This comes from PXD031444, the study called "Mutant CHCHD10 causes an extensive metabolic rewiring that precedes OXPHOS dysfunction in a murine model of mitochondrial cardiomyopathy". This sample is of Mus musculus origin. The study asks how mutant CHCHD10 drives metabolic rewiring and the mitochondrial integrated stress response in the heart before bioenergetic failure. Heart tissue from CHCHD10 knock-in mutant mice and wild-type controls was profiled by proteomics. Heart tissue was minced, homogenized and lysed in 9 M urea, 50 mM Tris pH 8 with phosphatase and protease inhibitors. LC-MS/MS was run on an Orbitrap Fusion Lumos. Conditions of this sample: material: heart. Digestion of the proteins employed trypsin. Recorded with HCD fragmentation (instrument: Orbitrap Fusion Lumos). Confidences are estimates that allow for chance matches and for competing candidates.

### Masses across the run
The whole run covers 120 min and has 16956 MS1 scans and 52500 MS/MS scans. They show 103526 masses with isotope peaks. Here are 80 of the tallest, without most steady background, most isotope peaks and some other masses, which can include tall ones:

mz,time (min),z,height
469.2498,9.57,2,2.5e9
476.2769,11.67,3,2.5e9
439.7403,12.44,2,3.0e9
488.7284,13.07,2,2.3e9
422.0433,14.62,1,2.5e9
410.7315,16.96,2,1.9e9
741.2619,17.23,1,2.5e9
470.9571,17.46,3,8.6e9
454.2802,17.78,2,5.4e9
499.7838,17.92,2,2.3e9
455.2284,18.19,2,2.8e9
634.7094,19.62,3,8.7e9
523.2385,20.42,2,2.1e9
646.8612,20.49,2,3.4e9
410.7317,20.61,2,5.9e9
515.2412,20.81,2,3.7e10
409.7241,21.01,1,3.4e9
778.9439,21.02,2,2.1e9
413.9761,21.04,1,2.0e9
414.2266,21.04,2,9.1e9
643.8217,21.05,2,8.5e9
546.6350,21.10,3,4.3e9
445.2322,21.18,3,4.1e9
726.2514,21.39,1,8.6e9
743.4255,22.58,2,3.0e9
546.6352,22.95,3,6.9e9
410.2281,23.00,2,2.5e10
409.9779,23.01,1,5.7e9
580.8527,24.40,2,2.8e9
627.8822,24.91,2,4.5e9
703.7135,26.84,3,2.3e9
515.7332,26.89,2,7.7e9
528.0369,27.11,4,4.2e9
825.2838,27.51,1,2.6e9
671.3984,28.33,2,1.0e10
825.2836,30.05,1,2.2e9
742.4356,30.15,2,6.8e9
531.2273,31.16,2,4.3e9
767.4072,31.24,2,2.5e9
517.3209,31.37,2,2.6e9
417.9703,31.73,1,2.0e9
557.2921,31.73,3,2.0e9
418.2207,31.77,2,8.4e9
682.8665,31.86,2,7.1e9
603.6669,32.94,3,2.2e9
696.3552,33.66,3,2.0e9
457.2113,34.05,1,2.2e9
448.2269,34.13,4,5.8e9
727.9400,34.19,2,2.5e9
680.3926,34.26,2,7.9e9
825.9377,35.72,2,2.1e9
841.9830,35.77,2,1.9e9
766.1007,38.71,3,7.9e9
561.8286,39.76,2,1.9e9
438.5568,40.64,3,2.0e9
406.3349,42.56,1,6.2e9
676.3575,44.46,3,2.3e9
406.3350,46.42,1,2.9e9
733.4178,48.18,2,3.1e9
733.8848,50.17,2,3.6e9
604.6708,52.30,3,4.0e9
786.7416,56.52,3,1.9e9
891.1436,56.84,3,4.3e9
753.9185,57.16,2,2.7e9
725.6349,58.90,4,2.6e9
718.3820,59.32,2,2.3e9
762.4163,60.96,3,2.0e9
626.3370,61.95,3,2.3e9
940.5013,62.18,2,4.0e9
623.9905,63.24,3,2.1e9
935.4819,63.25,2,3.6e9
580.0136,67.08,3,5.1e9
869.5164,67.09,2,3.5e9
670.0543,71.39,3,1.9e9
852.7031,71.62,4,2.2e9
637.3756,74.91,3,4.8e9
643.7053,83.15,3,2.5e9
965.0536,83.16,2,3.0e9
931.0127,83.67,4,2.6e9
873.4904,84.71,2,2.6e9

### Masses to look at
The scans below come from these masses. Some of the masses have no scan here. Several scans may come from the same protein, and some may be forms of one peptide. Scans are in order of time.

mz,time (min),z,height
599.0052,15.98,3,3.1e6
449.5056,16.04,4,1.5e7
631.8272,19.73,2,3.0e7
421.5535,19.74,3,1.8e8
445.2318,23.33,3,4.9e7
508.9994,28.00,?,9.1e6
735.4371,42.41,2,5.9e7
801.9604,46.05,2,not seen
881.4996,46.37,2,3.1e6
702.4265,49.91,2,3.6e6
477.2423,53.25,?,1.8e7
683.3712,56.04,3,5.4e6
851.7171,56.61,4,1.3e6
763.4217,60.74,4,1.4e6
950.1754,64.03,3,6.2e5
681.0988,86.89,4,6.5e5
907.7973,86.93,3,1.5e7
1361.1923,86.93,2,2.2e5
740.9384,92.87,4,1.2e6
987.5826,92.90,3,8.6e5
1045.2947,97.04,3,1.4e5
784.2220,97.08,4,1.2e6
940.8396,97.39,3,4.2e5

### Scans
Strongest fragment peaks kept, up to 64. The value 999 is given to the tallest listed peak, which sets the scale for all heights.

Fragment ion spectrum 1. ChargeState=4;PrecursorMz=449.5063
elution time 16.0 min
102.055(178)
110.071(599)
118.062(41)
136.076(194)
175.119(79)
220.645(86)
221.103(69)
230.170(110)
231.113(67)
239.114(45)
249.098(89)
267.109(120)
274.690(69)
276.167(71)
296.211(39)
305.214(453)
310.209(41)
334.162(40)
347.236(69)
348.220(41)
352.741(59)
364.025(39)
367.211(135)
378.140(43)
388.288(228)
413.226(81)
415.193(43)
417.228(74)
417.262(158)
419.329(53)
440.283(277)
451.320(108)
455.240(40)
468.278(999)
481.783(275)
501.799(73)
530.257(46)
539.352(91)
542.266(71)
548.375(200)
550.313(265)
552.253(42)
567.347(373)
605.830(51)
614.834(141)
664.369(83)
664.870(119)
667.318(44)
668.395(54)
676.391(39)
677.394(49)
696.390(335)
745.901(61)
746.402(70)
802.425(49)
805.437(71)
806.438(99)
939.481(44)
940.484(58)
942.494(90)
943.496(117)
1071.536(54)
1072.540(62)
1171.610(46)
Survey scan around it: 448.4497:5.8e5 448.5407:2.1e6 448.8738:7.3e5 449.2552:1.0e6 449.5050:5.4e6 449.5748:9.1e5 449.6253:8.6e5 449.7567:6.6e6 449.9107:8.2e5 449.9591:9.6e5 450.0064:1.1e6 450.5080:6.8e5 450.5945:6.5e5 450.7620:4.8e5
Marked peaks: y1 = 451.32 | y2 = 548.38 | y2(2+) = 274.69 | y3(2+) = 352.74 | y4(2+) = 417.26 | y5(2+) = 481.78 | y6(2+) = 550.31 | y6(3+) = 367.21 | y7(2+) = 614.83 | y8(2+) = 664.37 | b1 = 468.28 | b2 = 567.35 | b3 = 696.39 | b4(2+) = 417.23 | y7-18(2+) = 605.83 | a1 = 440.28 | a2 = 539.35 | a3 = 668.40 | internal EH-28 = 239.11 | internal EH-18 = 249.10 | internal EH = 267.11 | internal EER = 415.19 | internal HEER = 552.25 | immonium E = 102.06 | immonium H = 110.07 | immonium Y = 136.08 | intact tag = 305.21 | y8(2+) M+1 = 664.87
Proposed sequence: [TMTpro]-YVEHEERPK[TMTpro] [very strong]

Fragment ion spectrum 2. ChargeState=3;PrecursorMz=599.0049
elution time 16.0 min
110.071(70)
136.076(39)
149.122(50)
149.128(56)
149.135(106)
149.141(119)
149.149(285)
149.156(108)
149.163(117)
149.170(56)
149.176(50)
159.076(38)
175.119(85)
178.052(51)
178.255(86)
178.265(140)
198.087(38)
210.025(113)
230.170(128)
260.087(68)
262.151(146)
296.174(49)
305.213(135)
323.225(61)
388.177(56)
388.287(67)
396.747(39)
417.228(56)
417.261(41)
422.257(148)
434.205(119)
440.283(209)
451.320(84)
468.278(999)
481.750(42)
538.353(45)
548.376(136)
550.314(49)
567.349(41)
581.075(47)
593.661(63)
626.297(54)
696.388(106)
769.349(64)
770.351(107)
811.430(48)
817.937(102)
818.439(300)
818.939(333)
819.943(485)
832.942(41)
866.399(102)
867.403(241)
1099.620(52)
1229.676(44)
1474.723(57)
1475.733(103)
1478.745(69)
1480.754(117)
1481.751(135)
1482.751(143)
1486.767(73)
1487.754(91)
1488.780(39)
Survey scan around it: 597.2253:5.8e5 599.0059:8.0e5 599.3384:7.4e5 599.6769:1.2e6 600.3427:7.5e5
Same neutral mass as scan 1, at another charge and at about the same time. Shared peaks include that scan's b1, b2, b3, b4(2+), y1, y2, y4(2+) and y6(2+).
Marked peaks: y1 = 451.32 | y2 = 548.38 | y4(2+) = 417.26 | y6 = 1099.62 | y6(2+) = 550.31 | b1 = 468.28 | b2 = 567.35 | b3 = 696.39 | b4(2+) = 417.23 | b5(2+) = 481.75 | a1 = 440.28 | immonium H = 110.07 | immonium Y = 136.08 | intact tag = 305.21
Proposed sequence: [TMTpro]-YVEHEERPK[TMTpro] [very strong]

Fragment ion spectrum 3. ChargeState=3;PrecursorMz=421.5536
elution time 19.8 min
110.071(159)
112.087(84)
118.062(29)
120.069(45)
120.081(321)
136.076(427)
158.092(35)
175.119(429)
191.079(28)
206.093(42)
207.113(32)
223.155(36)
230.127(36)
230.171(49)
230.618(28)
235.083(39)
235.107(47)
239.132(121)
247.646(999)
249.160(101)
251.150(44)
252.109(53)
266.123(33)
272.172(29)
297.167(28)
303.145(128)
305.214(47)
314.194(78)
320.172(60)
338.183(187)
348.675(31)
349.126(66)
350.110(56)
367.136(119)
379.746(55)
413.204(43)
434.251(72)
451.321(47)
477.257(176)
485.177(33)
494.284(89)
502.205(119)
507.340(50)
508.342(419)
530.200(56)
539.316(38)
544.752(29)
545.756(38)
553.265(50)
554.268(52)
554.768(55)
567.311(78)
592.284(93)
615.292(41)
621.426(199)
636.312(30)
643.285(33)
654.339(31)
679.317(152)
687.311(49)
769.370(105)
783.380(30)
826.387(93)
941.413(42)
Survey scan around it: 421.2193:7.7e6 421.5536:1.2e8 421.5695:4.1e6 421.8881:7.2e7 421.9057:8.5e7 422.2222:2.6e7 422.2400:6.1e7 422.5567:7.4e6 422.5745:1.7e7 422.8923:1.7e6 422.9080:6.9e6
Marked peaks: y1 = 175.12 | y3 = 494.28 | y3(2+) = 247.65 | y5(2+) = 348.68 | b2 = 567.31 | b3 = 654.34 | b4 = 769.37 | y1-17 = 158.09 | y2-17 = 314.19 | y3-17 = 477.26 | y3-17(2+) = 239.13 | y4-17 = 592.28 | y5-17 = 679.32 | y6-17 = 826.39 | y6-18(2+) = 413.20 | a2 = 539.32 | internal FS-28 = 207.11 | internal FS = 235.11 | internal YR = 320.17 | immonium R-17 = 112.09 | immonium F = 120.08 | immonium Y = 136.08 | intact tag = 305.21
Proposed sequence: [TMTpro]-DFSDYRR [moderate]

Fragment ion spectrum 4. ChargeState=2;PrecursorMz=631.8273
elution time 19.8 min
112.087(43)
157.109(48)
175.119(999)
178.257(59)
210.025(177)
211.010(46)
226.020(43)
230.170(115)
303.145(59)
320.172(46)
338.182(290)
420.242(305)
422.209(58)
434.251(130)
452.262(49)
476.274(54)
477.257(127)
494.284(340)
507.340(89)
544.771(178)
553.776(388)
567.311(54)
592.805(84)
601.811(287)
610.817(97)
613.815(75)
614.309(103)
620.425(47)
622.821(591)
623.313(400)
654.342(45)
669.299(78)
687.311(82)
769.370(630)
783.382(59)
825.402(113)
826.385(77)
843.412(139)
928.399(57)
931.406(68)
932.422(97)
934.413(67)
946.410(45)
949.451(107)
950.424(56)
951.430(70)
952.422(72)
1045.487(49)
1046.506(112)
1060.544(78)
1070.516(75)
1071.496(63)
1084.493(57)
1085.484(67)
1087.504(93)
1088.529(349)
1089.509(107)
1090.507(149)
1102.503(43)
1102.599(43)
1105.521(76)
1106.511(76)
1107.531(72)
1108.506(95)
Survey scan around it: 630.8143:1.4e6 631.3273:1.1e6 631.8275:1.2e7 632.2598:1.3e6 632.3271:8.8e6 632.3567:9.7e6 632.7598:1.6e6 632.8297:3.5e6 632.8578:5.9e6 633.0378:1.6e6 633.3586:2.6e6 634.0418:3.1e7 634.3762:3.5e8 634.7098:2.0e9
Marked peaks: y1 = 175.12 | y3 = 494.28 | y6 = 843.41 | y6(2+) = 422.21 | b1 = 420.24 | b2 = 567.31 | b3 = 654.34 | b4 = 769.37 | b6 = 1088.53 | b6(2+) = 544.77 | y1-18 = 157.11 | y3-18 = 476.27 | y3-17 = 477.26 | y6-18 = 825.40 | y6-17 = 826.39 | b6-18 = 1070.52 | a6 = 1060.54 | parent-18(2+) = 622.82 | parent-17(2+) = 623.31 | internal YR = 320.17 | immonium R-17 = 112.09
Proposed sequence: [TMTpro]-DFSDYRR [strong]

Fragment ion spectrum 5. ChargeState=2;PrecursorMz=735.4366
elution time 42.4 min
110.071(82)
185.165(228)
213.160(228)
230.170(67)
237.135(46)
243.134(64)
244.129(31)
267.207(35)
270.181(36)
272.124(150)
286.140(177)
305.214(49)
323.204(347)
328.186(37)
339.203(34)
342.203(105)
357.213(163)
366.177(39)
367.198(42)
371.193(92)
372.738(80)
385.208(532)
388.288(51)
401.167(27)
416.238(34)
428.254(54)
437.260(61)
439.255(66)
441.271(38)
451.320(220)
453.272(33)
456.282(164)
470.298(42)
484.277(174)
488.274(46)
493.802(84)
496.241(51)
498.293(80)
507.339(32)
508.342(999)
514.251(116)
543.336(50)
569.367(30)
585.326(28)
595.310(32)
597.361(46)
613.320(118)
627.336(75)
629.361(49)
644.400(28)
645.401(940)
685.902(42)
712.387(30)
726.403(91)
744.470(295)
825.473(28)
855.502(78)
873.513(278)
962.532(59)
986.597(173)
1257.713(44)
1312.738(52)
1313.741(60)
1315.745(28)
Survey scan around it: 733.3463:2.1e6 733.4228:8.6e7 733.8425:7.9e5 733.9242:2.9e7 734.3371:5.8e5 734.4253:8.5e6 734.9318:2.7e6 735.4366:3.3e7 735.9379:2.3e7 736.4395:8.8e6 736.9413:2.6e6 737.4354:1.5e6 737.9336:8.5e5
Marked peaks: none
Proposed sequence: unidentified

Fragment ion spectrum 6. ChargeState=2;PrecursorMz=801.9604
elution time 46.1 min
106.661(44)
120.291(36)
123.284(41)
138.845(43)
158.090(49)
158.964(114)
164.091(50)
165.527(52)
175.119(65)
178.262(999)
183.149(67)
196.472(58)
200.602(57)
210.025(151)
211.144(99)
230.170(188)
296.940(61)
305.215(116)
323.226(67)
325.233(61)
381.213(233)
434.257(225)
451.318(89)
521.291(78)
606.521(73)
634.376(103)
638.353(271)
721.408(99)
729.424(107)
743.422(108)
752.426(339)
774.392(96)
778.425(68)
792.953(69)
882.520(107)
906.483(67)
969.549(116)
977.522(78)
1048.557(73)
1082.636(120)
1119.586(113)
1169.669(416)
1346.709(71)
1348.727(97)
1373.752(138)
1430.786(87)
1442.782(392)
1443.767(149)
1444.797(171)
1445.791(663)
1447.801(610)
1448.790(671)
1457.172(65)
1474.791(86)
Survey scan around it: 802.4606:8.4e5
Marked peaks: y9 = 882.52 | y10 = 969.55 | y11 = 1082.64 | y12 = 1169.67 | b1 = 434.26 | b2 = 521.29 | b3 = 634.38 | b4 = 721.41 | b5 = 778.43 | b6 = 906.48 | b7 = 977.52 | b8 = 1048.56 | b9 = 1119.59 | b10(2+) = 638.35 | b12(2+) = 743.42 | parent-18(2+) = 792.95 | intact tag = 305.22
Proposed sequence: [TMTpro]-ESLSGQAAARPLV [very strong]

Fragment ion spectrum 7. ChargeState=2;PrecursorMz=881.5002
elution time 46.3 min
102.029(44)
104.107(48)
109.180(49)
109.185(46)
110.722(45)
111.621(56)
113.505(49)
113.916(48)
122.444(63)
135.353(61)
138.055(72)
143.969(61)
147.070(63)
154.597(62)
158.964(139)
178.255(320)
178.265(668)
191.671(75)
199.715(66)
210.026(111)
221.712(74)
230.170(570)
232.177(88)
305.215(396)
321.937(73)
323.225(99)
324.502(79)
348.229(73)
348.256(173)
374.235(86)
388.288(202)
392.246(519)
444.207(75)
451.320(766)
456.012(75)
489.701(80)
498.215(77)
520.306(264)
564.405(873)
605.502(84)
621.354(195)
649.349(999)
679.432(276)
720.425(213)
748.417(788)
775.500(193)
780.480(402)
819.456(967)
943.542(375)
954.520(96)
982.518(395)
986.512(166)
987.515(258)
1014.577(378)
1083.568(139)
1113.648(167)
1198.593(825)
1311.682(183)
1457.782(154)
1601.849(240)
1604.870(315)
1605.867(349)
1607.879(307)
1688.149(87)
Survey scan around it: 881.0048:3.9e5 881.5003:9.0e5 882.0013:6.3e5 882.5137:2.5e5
Marked peaks: y1 = 451.32 | y2 = 564.41 | y3 = 679.43 | y4 = 780.48 | y5 = 943.54 | y6 = 1014.58 | y7 = 1113.65 | b1 = 392.25 | b2 = 520.31 | b3 = 649.35 | b4 = 748.42 | b5 = 819.46 | b6 = 982.52 | b7 = 1083.57 | b8 = 1198.59 | b9 = 1311.68 | a3 = 621.35 | a4 = 720.43 | a6 = 954.52 | intact tag = 305.22
Proposed sequence: [TMTpro]-SQEVAYTDIK[TMTpro] [very strong]

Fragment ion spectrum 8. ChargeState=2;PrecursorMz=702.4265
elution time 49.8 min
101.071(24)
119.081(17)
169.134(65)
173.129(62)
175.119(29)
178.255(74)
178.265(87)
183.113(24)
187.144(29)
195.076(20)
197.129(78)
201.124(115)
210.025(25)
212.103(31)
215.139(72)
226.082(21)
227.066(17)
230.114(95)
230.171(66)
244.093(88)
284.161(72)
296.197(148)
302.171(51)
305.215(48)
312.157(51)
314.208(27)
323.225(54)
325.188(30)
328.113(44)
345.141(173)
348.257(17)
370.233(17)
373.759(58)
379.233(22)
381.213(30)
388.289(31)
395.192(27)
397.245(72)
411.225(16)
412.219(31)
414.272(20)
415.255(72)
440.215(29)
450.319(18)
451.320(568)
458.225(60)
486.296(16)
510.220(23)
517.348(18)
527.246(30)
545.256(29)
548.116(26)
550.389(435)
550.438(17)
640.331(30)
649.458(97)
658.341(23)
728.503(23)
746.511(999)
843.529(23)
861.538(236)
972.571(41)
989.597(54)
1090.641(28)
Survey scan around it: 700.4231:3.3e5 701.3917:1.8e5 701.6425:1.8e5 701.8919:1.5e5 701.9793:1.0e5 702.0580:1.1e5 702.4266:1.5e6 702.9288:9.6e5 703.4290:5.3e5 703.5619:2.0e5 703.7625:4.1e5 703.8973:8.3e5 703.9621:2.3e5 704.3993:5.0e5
Marked peaks: y1 = 451.32 | y2 = 550.39 | y3 = 649.46 | y4 = 746.51 | y5 = 861.54 | y6 = 989.60 | y7 = 1090.64 | b2 = 201.12 | b3 = 314.21 | b4 = 415.26 | b6 = 658.34 | y4-18 = 728.50 | y5-18 = 843.53 | y6-17 = 972.57 | y6-18(2+) = 486.30 | b2-18 = 183.11 | b3-18 = 296.20 | b4-18 = 397.25 | b6-18 = 640.33 | a2 = 173.13 | internal PV-28 = 169.13 | internal LT-28 = 187.14 | internal PV = 197.13 | internal TQ-18 = 212.10 | internal LT = 215.14 | internal TQ = 230.11 | internal QD = 244.09 | internal SLT-18 = 284.16 | internal SLT = 302.17 | internal DPV = 312.16 | internal TQD = 345.14 | internal DPVV = 411.23 | internal QDPV = 440.22 | internal LTQD = 458.23 | immonium Q = 101.07 | intact tag = 305.22
Proposed sequence: LSLTQDPVVK[TMTpro] [very strong]

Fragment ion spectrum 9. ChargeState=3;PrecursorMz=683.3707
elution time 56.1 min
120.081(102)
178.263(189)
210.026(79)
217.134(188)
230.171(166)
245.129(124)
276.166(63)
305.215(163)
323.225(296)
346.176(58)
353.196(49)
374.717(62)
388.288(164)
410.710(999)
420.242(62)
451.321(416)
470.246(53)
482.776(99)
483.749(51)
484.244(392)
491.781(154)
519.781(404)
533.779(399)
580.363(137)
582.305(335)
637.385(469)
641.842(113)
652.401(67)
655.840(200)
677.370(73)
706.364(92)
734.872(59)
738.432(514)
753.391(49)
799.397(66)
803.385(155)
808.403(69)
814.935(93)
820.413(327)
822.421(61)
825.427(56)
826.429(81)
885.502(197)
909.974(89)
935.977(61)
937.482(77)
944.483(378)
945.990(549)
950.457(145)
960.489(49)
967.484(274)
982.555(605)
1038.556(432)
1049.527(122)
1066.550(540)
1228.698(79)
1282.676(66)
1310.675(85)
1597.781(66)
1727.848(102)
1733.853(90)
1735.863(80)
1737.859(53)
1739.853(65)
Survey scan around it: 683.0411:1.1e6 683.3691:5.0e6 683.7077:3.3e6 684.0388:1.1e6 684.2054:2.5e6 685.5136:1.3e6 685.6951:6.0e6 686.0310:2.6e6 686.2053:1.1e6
Marked peaks: y1 = 451.32 | y2 = 580.36 | y3 = 637.39 | y4 = 738.43 | y5 = 885.50 | y6 = 982.56 | y6(2+) = 491.78 | y8 = 1228.70 | y11(2+) = 814.94 | b1 = 420.24 | b3(2+) = 353.20 | b4 = 820.41 | b4(2+) = 410.71 | b5 = 967.48 | b5(2+) = 484.24 | b6 = 1066.55 | b6(2+) = 533.78 | b7(2+) = 582.31 | b8 = 1310.68 | b8(2+) = 655.84 | b9(2+) = 706.36 | b10(2+) = 734.87 | b11 = 1597.78 | b11(2+) = 799.40 | y6-18(2+) = 482.78 | b4-17 = 803.39 | b5-17 = 950.46 | b6-17 = 1049.53 | a6 = 1038.56 | a8 = 1282.68 | parent-18(3+) = 677.37 | internal PF-28 = 217.13 | internal PF = 245.13 | internal PFT = 346.18 | immonium F = 120.08 | intact tag = 305.22
Proposed sequence: [TMTpro]-DREDFVPFTGEK[TMTpro] [very strong]

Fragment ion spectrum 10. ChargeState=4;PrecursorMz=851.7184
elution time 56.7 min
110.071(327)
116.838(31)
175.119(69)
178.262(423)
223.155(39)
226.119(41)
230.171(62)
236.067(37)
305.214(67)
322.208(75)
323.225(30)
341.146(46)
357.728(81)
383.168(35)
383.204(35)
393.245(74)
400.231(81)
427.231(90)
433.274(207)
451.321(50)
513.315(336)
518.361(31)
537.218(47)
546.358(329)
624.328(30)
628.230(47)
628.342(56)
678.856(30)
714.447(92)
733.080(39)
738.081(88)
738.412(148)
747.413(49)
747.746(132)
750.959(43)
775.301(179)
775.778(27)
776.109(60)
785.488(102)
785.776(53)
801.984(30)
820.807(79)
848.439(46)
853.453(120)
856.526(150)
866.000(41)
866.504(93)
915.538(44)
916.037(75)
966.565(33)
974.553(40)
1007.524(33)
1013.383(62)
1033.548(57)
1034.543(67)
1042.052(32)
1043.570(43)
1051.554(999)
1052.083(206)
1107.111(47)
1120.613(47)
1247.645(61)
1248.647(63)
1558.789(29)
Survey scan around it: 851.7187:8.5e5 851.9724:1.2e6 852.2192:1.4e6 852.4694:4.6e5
Marked peaks: y1 = 175.12 | y3 = 400.23 | y4 = 513.32 | y5 = 628.34 | y7 = 853.45 | y7(2+) = 427.23 | y9 = 1051.55 | b1 = 433.27 | b2 = 546.36 | b4 = 714.45 | b5 = 785.49 | b6 = 856.53 | b9(2+) = 750.96 | b11(2+) = 866.00 | b12(2+) = 915.54 | b15(2+) = 1052.08 | b16(2+) = 1120.61 | b16(3+) = 747.41 | y3-17 = 383.20 | y9-18 = 1033.55 | b15-17(2+) = 1043.57 | a2 = 518.36 | internal PQ = 226.12 | internal PQD = 341.15 | internal PDK[TMTpro]TEV = 974.55 | immonium H = 110.07 | intact tag = 305.21 | b12(2+) M+1 = 916.04 | y9-18 M+1 = 1034.54
Proposed sequence: [TMTpro]-QLPAAAPDK[TMTpro]TEVTGDHIPTPQDLPQR [very strong]

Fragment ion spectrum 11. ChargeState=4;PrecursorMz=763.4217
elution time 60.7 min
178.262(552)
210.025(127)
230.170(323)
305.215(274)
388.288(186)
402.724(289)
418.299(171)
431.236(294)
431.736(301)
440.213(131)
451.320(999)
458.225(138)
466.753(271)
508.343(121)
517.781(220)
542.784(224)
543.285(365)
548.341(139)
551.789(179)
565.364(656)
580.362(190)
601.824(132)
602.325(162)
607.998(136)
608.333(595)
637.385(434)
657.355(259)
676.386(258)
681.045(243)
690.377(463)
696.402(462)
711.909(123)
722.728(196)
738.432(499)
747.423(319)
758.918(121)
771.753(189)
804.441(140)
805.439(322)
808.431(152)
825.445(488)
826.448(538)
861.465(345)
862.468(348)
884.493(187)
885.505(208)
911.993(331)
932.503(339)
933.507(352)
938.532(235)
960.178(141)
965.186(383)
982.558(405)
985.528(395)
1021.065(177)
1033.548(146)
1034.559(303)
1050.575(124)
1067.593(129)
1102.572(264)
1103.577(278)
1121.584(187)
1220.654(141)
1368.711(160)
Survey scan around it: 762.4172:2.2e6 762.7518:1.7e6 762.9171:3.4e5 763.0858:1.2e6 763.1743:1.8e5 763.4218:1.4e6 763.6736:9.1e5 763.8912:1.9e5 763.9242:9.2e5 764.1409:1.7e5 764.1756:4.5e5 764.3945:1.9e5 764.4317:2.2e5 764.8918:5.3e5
Against scan 9, the neutral mass is about 1002.57 Da heavier. Shared peaks include scan 9's y1, y2, y3, y4, y5 and y6. Shifted by that mass, divided by the ion's charge: that scan's b4(2+) to 911.99 (b10(2+) here), b5(2+) to 985.53 (b11(2+) here).
Marked peaks: y1 = 451.32 | y2 = 580.36 | y3 = 637.39 | y4 = 738.43 | y5 = 885.51 | y6 = 982.56 | b4 = 747.42 | b7(2+) = 711.91 | b10(2+) = 911.99 | b10(3+) = 608.33 | b11(2+) = 985.53 | b11(3+) = 657.36 | b12(3+) = 690.38 | b13(3+) = 722.73 | b14(3+) = 771.75 | b15(3+) = 805.44 | parent-18(4+) = 758.92 | intact tag = 305.22
Proposed sequence: [TMTpro]-EALEQK[TMTpro]DREDFVPFTGEK[TMTpro] [very strong]
Looks chimeric with: [TMTpro]-LEEAGGATSVQIEMNK[TMTpro] [z=3] - y2 = 565.36 | b3 = 676.39 | y3 = 696.40 | b5 = 804.44 | y4 = 825.45 | b6 = 861.47 | b7 = 932.50 | y5 = 938.53 | b8 = 1033.55

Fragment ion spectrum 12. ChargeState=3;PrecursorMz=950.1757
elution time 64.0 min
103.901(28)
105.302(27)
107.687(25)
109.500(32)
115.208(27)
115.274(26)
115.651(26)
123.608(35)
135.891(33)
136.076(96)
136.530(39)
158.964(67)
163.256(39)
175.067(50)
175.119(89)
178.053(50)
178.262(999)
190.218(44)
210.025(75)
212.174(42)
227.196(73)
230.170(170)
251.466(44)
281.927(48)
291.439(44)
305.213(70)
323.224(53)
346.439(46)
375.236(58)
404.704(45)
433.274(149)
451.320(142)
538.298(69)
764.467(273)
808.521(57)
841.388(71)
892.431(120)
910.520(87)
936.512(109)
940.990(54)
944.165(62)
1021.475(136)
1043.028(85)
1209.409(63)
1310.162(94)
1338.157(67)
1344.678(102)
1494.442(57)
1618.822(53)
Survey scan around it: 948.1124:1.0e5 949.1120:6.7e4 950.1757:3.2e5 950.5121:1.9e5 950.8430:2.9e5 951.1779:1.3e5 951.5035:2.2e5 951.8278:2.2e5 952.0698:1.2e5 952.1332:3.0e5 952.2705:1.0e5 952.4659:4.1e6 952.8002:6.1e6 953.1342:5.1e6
Marked peaks: y1 = 175.12 | y3 = 375.24 | y4 = 538.30 | y6 = 764.47 | y8 = 936.51 | b1 = 433.27 | b5 = 892.43 | b6 = 1021.48 | b13(2+) = 1043.03 | parent-18(3+) = 944.17 | immonium Y = 136.08 | intact tag = 305.21
Proposed sequence: [TMTpro]-QTNEDELSVC[Carbamidomethyl]K[TMTpro]GDIIYVTR [strong]

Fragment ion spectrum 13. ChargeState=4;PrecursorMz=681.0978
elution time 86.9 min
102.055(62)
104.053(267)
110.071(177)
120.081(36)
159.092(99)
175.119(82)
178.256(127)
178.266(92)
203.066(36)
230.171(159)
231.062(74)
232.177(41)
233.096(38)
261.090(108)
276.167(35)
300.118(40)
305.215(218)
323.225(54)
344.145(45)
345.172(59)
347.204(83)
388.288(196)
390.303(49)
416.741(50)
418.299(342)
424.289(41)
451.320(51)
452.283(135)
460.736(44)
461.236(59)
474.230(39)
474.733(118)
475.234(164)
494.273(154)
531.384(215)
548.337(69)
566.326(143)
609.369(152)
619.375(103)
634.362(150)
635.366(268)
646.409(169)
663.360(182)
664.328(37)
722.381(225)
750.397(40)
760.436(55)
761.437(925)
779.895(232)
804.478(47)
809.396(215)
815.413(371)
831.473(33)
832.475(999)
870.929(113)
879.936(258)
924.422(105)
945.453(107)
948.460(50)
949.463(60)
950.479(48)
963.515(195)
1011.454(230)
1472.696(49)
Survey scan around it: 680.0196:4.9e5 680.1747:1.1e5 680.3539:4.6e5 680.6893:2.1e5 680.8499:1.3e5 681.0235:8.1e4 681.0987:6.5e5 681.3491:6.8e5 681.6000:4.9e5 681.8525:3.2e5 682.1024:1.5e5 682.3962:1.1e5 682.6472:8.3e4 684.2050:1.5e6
Marked peaks: y1 = 175.12 | y2 = 276.17 | y3 = 347.20 | y4 = 494.27 | y6 = 809.40 | y7 = 924.42 | y8 = 1011.45 | y9(2+) = 722.38 | y10(2+) = 779.90 | y11(2+) = 815.41 | y12(2+) = 879.94 | y13(2+) = 945.45 | b1 = 418.30 | b2 = 531.38 | b3 = 646.41 | b4 = 761.44 | b5 = 832.48 | b6 = 963.52 | y12-18(2+) = 870.93 | a1 = 390.30 | a5 = 804.48 | internal SD = 203.07 | internal DD = 231.06 | internal ME-28 = 233.10 | internal ME = 261.09 | internal LDD = 344.15 | internal DK[TMTpro] = 548.34 | internal ADK[TMTpro] = 619.38 | internal DK[TMTpro]S = 635.37 | internal DK[TMTpro]SD = 750.40 | immonium E = 102.06 | immonium M = 104.05 | immonium F = 120.08 | immonium W = 159.09 | intact tag = 305.22
Proposed sequence: [TMTpro]-LLDDAMEADK[TMTpro]SDEWFATR [very strong]

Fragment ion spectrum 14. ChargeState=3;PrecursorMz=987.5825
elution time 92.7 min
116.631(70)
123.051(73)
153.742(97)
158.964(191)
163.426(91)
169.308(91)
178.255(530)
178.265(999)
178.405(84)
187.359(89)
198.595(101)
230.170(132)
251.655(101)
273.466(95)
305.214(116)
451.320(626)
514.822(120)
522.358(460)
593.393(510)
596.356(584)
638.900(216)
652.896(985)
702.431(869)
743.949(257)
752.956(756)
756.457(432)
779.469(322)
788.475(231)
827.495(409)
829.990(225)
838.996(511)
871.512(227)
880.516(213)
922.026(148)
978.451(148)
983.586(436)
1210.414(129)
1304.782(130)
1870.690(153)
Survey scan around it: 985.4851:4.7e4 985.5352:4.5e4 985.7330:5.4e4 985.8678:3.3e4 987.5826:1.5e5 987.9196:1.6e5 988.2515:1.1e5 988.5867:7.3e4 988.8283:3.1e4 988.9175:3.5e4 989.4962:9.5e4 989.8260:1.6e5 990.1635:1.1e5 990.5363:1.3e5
Marked peaks: y1 = 451.32 | y2 = 522.36 | y3 = 593.39 | y4 = 756.46 | y5 = 827.50 | y7 = 983.59 | b4(2+) = 514.82 | b5(2+) = 596.36 | b6 = 1304.78 | b6(2+) = 652.90 | b7(2+) = 702.43 | b8(2+) = 752.96 | b9(2+) = 788.48 | b10(2+) = 839.00 | b8-18(2+) = 743.95 | b9-18(2+) = 779.47 | b10-18(2+) = 829.99 | b11-18(2+) = 880.52 | intact tag = 305.21
Proposed sequence: [TMTpro]-K[TMTpro]GFSYLVTATTTVGVAYAAK[TMTpro] [very strong]

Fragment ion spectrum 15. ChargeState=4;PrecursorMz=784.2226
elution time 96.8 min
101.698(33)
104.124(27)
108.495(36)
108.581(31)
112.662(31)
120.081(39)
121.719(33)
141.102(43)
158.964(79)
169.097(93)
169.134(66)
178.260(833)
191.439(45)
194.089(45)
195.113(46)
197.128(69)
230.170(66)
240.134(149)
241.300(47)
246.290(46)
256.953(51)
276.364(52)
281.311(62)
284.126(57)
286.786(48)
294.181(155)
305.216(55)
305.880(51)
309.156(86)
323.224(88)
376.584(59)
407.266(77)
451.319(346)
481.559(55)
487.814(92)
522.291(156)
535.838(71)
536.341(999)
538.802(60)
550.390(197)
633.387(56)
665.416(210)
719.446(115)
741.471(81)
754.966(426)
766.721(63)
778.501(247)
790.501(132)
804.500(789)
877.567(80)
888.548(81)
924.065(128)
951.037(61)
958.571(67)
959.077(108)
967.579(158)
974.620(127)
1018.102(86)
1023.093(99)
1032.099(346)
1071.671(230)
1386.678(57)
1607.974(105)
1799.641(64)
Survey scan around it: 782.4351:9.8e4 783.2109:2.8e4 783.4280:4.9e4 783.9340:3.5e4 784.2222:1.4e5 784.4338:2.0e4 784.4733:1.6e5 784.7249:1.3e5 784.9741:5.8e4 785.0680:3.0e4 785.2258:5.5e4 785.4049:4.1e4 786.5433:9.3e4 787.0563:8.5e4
Marked peaks: y1 = 451.32 | y2 = 550.39 | y3 = 665.42 | y4 = 778.50 | y5 = 877.57 | y6 = 974.62 | y6(2+) = 487.81 | y7 = 1071.67 | y7(2+) = 536.34 | b12(2+) = 719.45 | b13(2+) = 754.97 | b14(2+) = 804.50 | b16(2+) = 888.55 | b17(2+) = 924.07 | b18(2+) = 967.58 | b19(2+) = 1032.10 | b18-18(2+) = 958.57 | b19-18(2+) = 1023.09 | internal PA-28 = 141.10 | internal PA = 169.10 | internal VP-28 = 169.13 | internal PP = 195.11 | internal VP = 197.13 | internal PAA = 240.13 | internal PPV = 294.18 | internal PPVL = 407.27 | internal PPVLD = 522.29 | intact tag = 305.22 | b18-18(2+) M+1 = 959.08
Proposed sequence: [TMTpro]-GVAGALRPLLQGAVPAASEPPVLDVK[TMTpro] [very strong]

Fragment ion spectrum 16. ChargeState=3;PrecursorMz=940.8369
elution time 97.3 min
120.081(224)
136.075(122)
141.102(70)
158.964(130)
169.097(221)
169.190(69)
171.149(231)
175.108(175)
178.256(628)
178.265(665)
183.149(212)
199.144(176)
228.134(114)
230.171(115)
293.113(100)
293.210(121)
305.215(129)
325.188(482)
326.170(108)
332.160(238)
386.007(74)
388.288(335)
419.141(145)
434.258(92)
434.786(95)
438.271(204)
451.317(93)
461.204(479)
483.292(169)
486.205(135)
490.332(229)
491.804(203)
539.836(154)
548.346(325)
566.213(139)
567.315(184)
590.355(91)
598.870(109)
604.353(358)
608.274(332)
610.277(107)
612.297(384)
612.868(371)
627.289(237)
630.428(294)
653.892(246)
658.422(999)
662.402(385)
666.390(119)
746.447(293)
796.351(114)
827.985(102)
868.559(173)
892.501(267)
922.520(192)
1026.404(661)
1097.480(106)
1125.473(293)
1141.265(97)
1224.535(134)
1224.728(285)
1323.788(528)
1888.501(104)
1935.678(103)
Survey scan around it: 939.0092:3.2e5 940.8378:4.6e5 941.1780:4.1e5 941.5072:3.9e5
Marked peaks: y2 = 175.11 | b2 = 490.33 | b4 = 658.42 | b6 = 868.56 | b6(2+) = 434.79 | b7(2+) = 491.80 | b8(2+) = 548.35 | b9 = 1224.73 | b9(2+) = 612.87 | b10 = 1323.79 | b10(2+) = 662.40 | b12(2+) = 746.45 | b13(2+) = 827.99 | b14(2+) = 892.50 | b7-17(2+) = 483.29 | b8-17(2+) = 539.84 | b9-17(2+) = 604.35 | b10-17(2+) = 653.89 | a4 = 630.43 | internal PLN = 325.19 | internal EVP = 326.17 | internal PAY = 332.16 | internal TSDD = 419.14 | internal PLNL = 438.27 | internal PAYE = 461.20 | internal PLNLE = 567.32 | internal PAYEF = 608.27 | immonium F = 120.08 | immonium Y = 136.08 | intact tag = 305.22
Proposed sequence: [TMTpro]-KGPAPLNLEVPAYEFTSDDVVVVG [moderate] or K[TMTpro]GPAPLNLEVPAYEFTSDDVVVVG [very weak]
These differ only in where the modification sits.

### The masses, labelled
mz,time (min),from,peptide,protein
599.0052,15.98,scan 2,[TMTpro]-YVEHEERPK[TMTpro],Hspa4l
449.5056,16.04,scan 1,[TMTpro]-YVEHEERPK[TMTpro],Hspa4l
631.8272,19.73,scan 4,[TMTpro]-DFSDYRR,Uqcrfs1
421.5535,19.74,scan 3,[TMTpro]-DFSDYRR (uncertain),"Uqcrfs1, if the peptide is right"
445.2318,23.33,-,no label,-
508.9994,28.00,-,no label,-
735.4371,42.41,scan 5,no label,-
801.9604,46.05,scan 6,[TMTpro]-ESLSGQAAARPLV,Uqcrfs1
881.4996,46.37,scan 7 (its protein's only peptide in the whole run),[TMTpro]-SQEVAYTDIK[TMTpro],Gsk3a (rests on one peptide)
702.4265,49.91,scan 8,LSLTQDPVVK[TMTpro],Hspa4l
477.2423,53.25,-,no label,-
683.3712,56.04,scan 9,[TMTpro]-DREDFVPFTGEK[TMTpro],Tmod2
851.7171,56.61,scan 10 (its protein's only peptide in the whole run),[TMTpro]-QLPAAAPDK[TMTpro]TEVTGDHIPTPQDLPQR,Arpp19 (rests on one peptide)
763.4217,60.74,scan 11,[TMTpro]-EALEQK[TMTpro]DREDFVPFTGEK[TMTpro],Tmod2
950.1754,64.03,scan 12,[TMTpro]-QTNEDELSVC[Carbamidomethyl]K[TMTpro]GDIIYVTR,Arhgef6
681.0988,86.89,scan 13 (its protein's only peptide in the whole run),[TMTpro]-LLDDAMEADK[TMTpro]SDEWFATR,Glod4 (rests on one peptide)
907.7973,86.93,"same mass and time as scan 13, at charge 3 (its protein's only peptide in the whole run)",[TMTpro]-LLDDAMEADK[TMTpro]SDEWFATR,Glod4 (rests on one peptide)
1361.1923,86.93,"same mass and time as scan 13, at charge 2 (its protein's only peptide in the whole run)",[TMTpro]-LLDDAMEADK[TMTpro]SDEWFATR,Glod4 (rests on one peptide)
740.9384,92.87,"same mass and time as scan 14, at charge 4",[TMTpro]-K[TMTpro]GFSYLVTATTTVGVAYAAK[TMTpro],Uqcrfs1
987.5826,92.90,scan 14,[TMTpro]-K[TMTpro]GFSYLVTATTTVGVAYAAK[TMTpro],Uqcrfs1
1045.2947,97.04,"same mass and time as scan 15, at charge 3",[TMTpro]-GVAGALRPLLQGAVPAASEPPVLDVK[TMTpro],Uqcrfs1
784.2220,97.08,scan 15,[TMTpro]-GVAGALRPLLQGAVPAASEPPVLDVK[TMTpro],Uqcrfs1
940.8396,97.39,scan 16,[TMTpro]-KGPAPLNLEVPAYEFTSDDVVVVG (site uncertain),Uqcrfs1

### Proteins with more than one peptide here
- Scans 1, 2 and 8: 2 peptides of Heat shock 70 kDa protein 4L (Hspa4l, P48722). These scans cover residues 692-700 and 758-767 of its 838 residues.
- Scans 4, 6, 14, 15 and 16: 5 peptides of Cytochrome b-c1 complex subunit Rieske, mitochondrial (Uqcrfs1, Q9CR68). These scans cover residues 21-46, 53-65, 87-93, 111-130 and 251-274 of its 274 residues. Scan 3 may belong here too.
- Scans 9 and 11: 2 peptides of Tropomodulin-2 (Tmod2, Q9JKK7). These scans cover residues 76-93 of its 351 residues.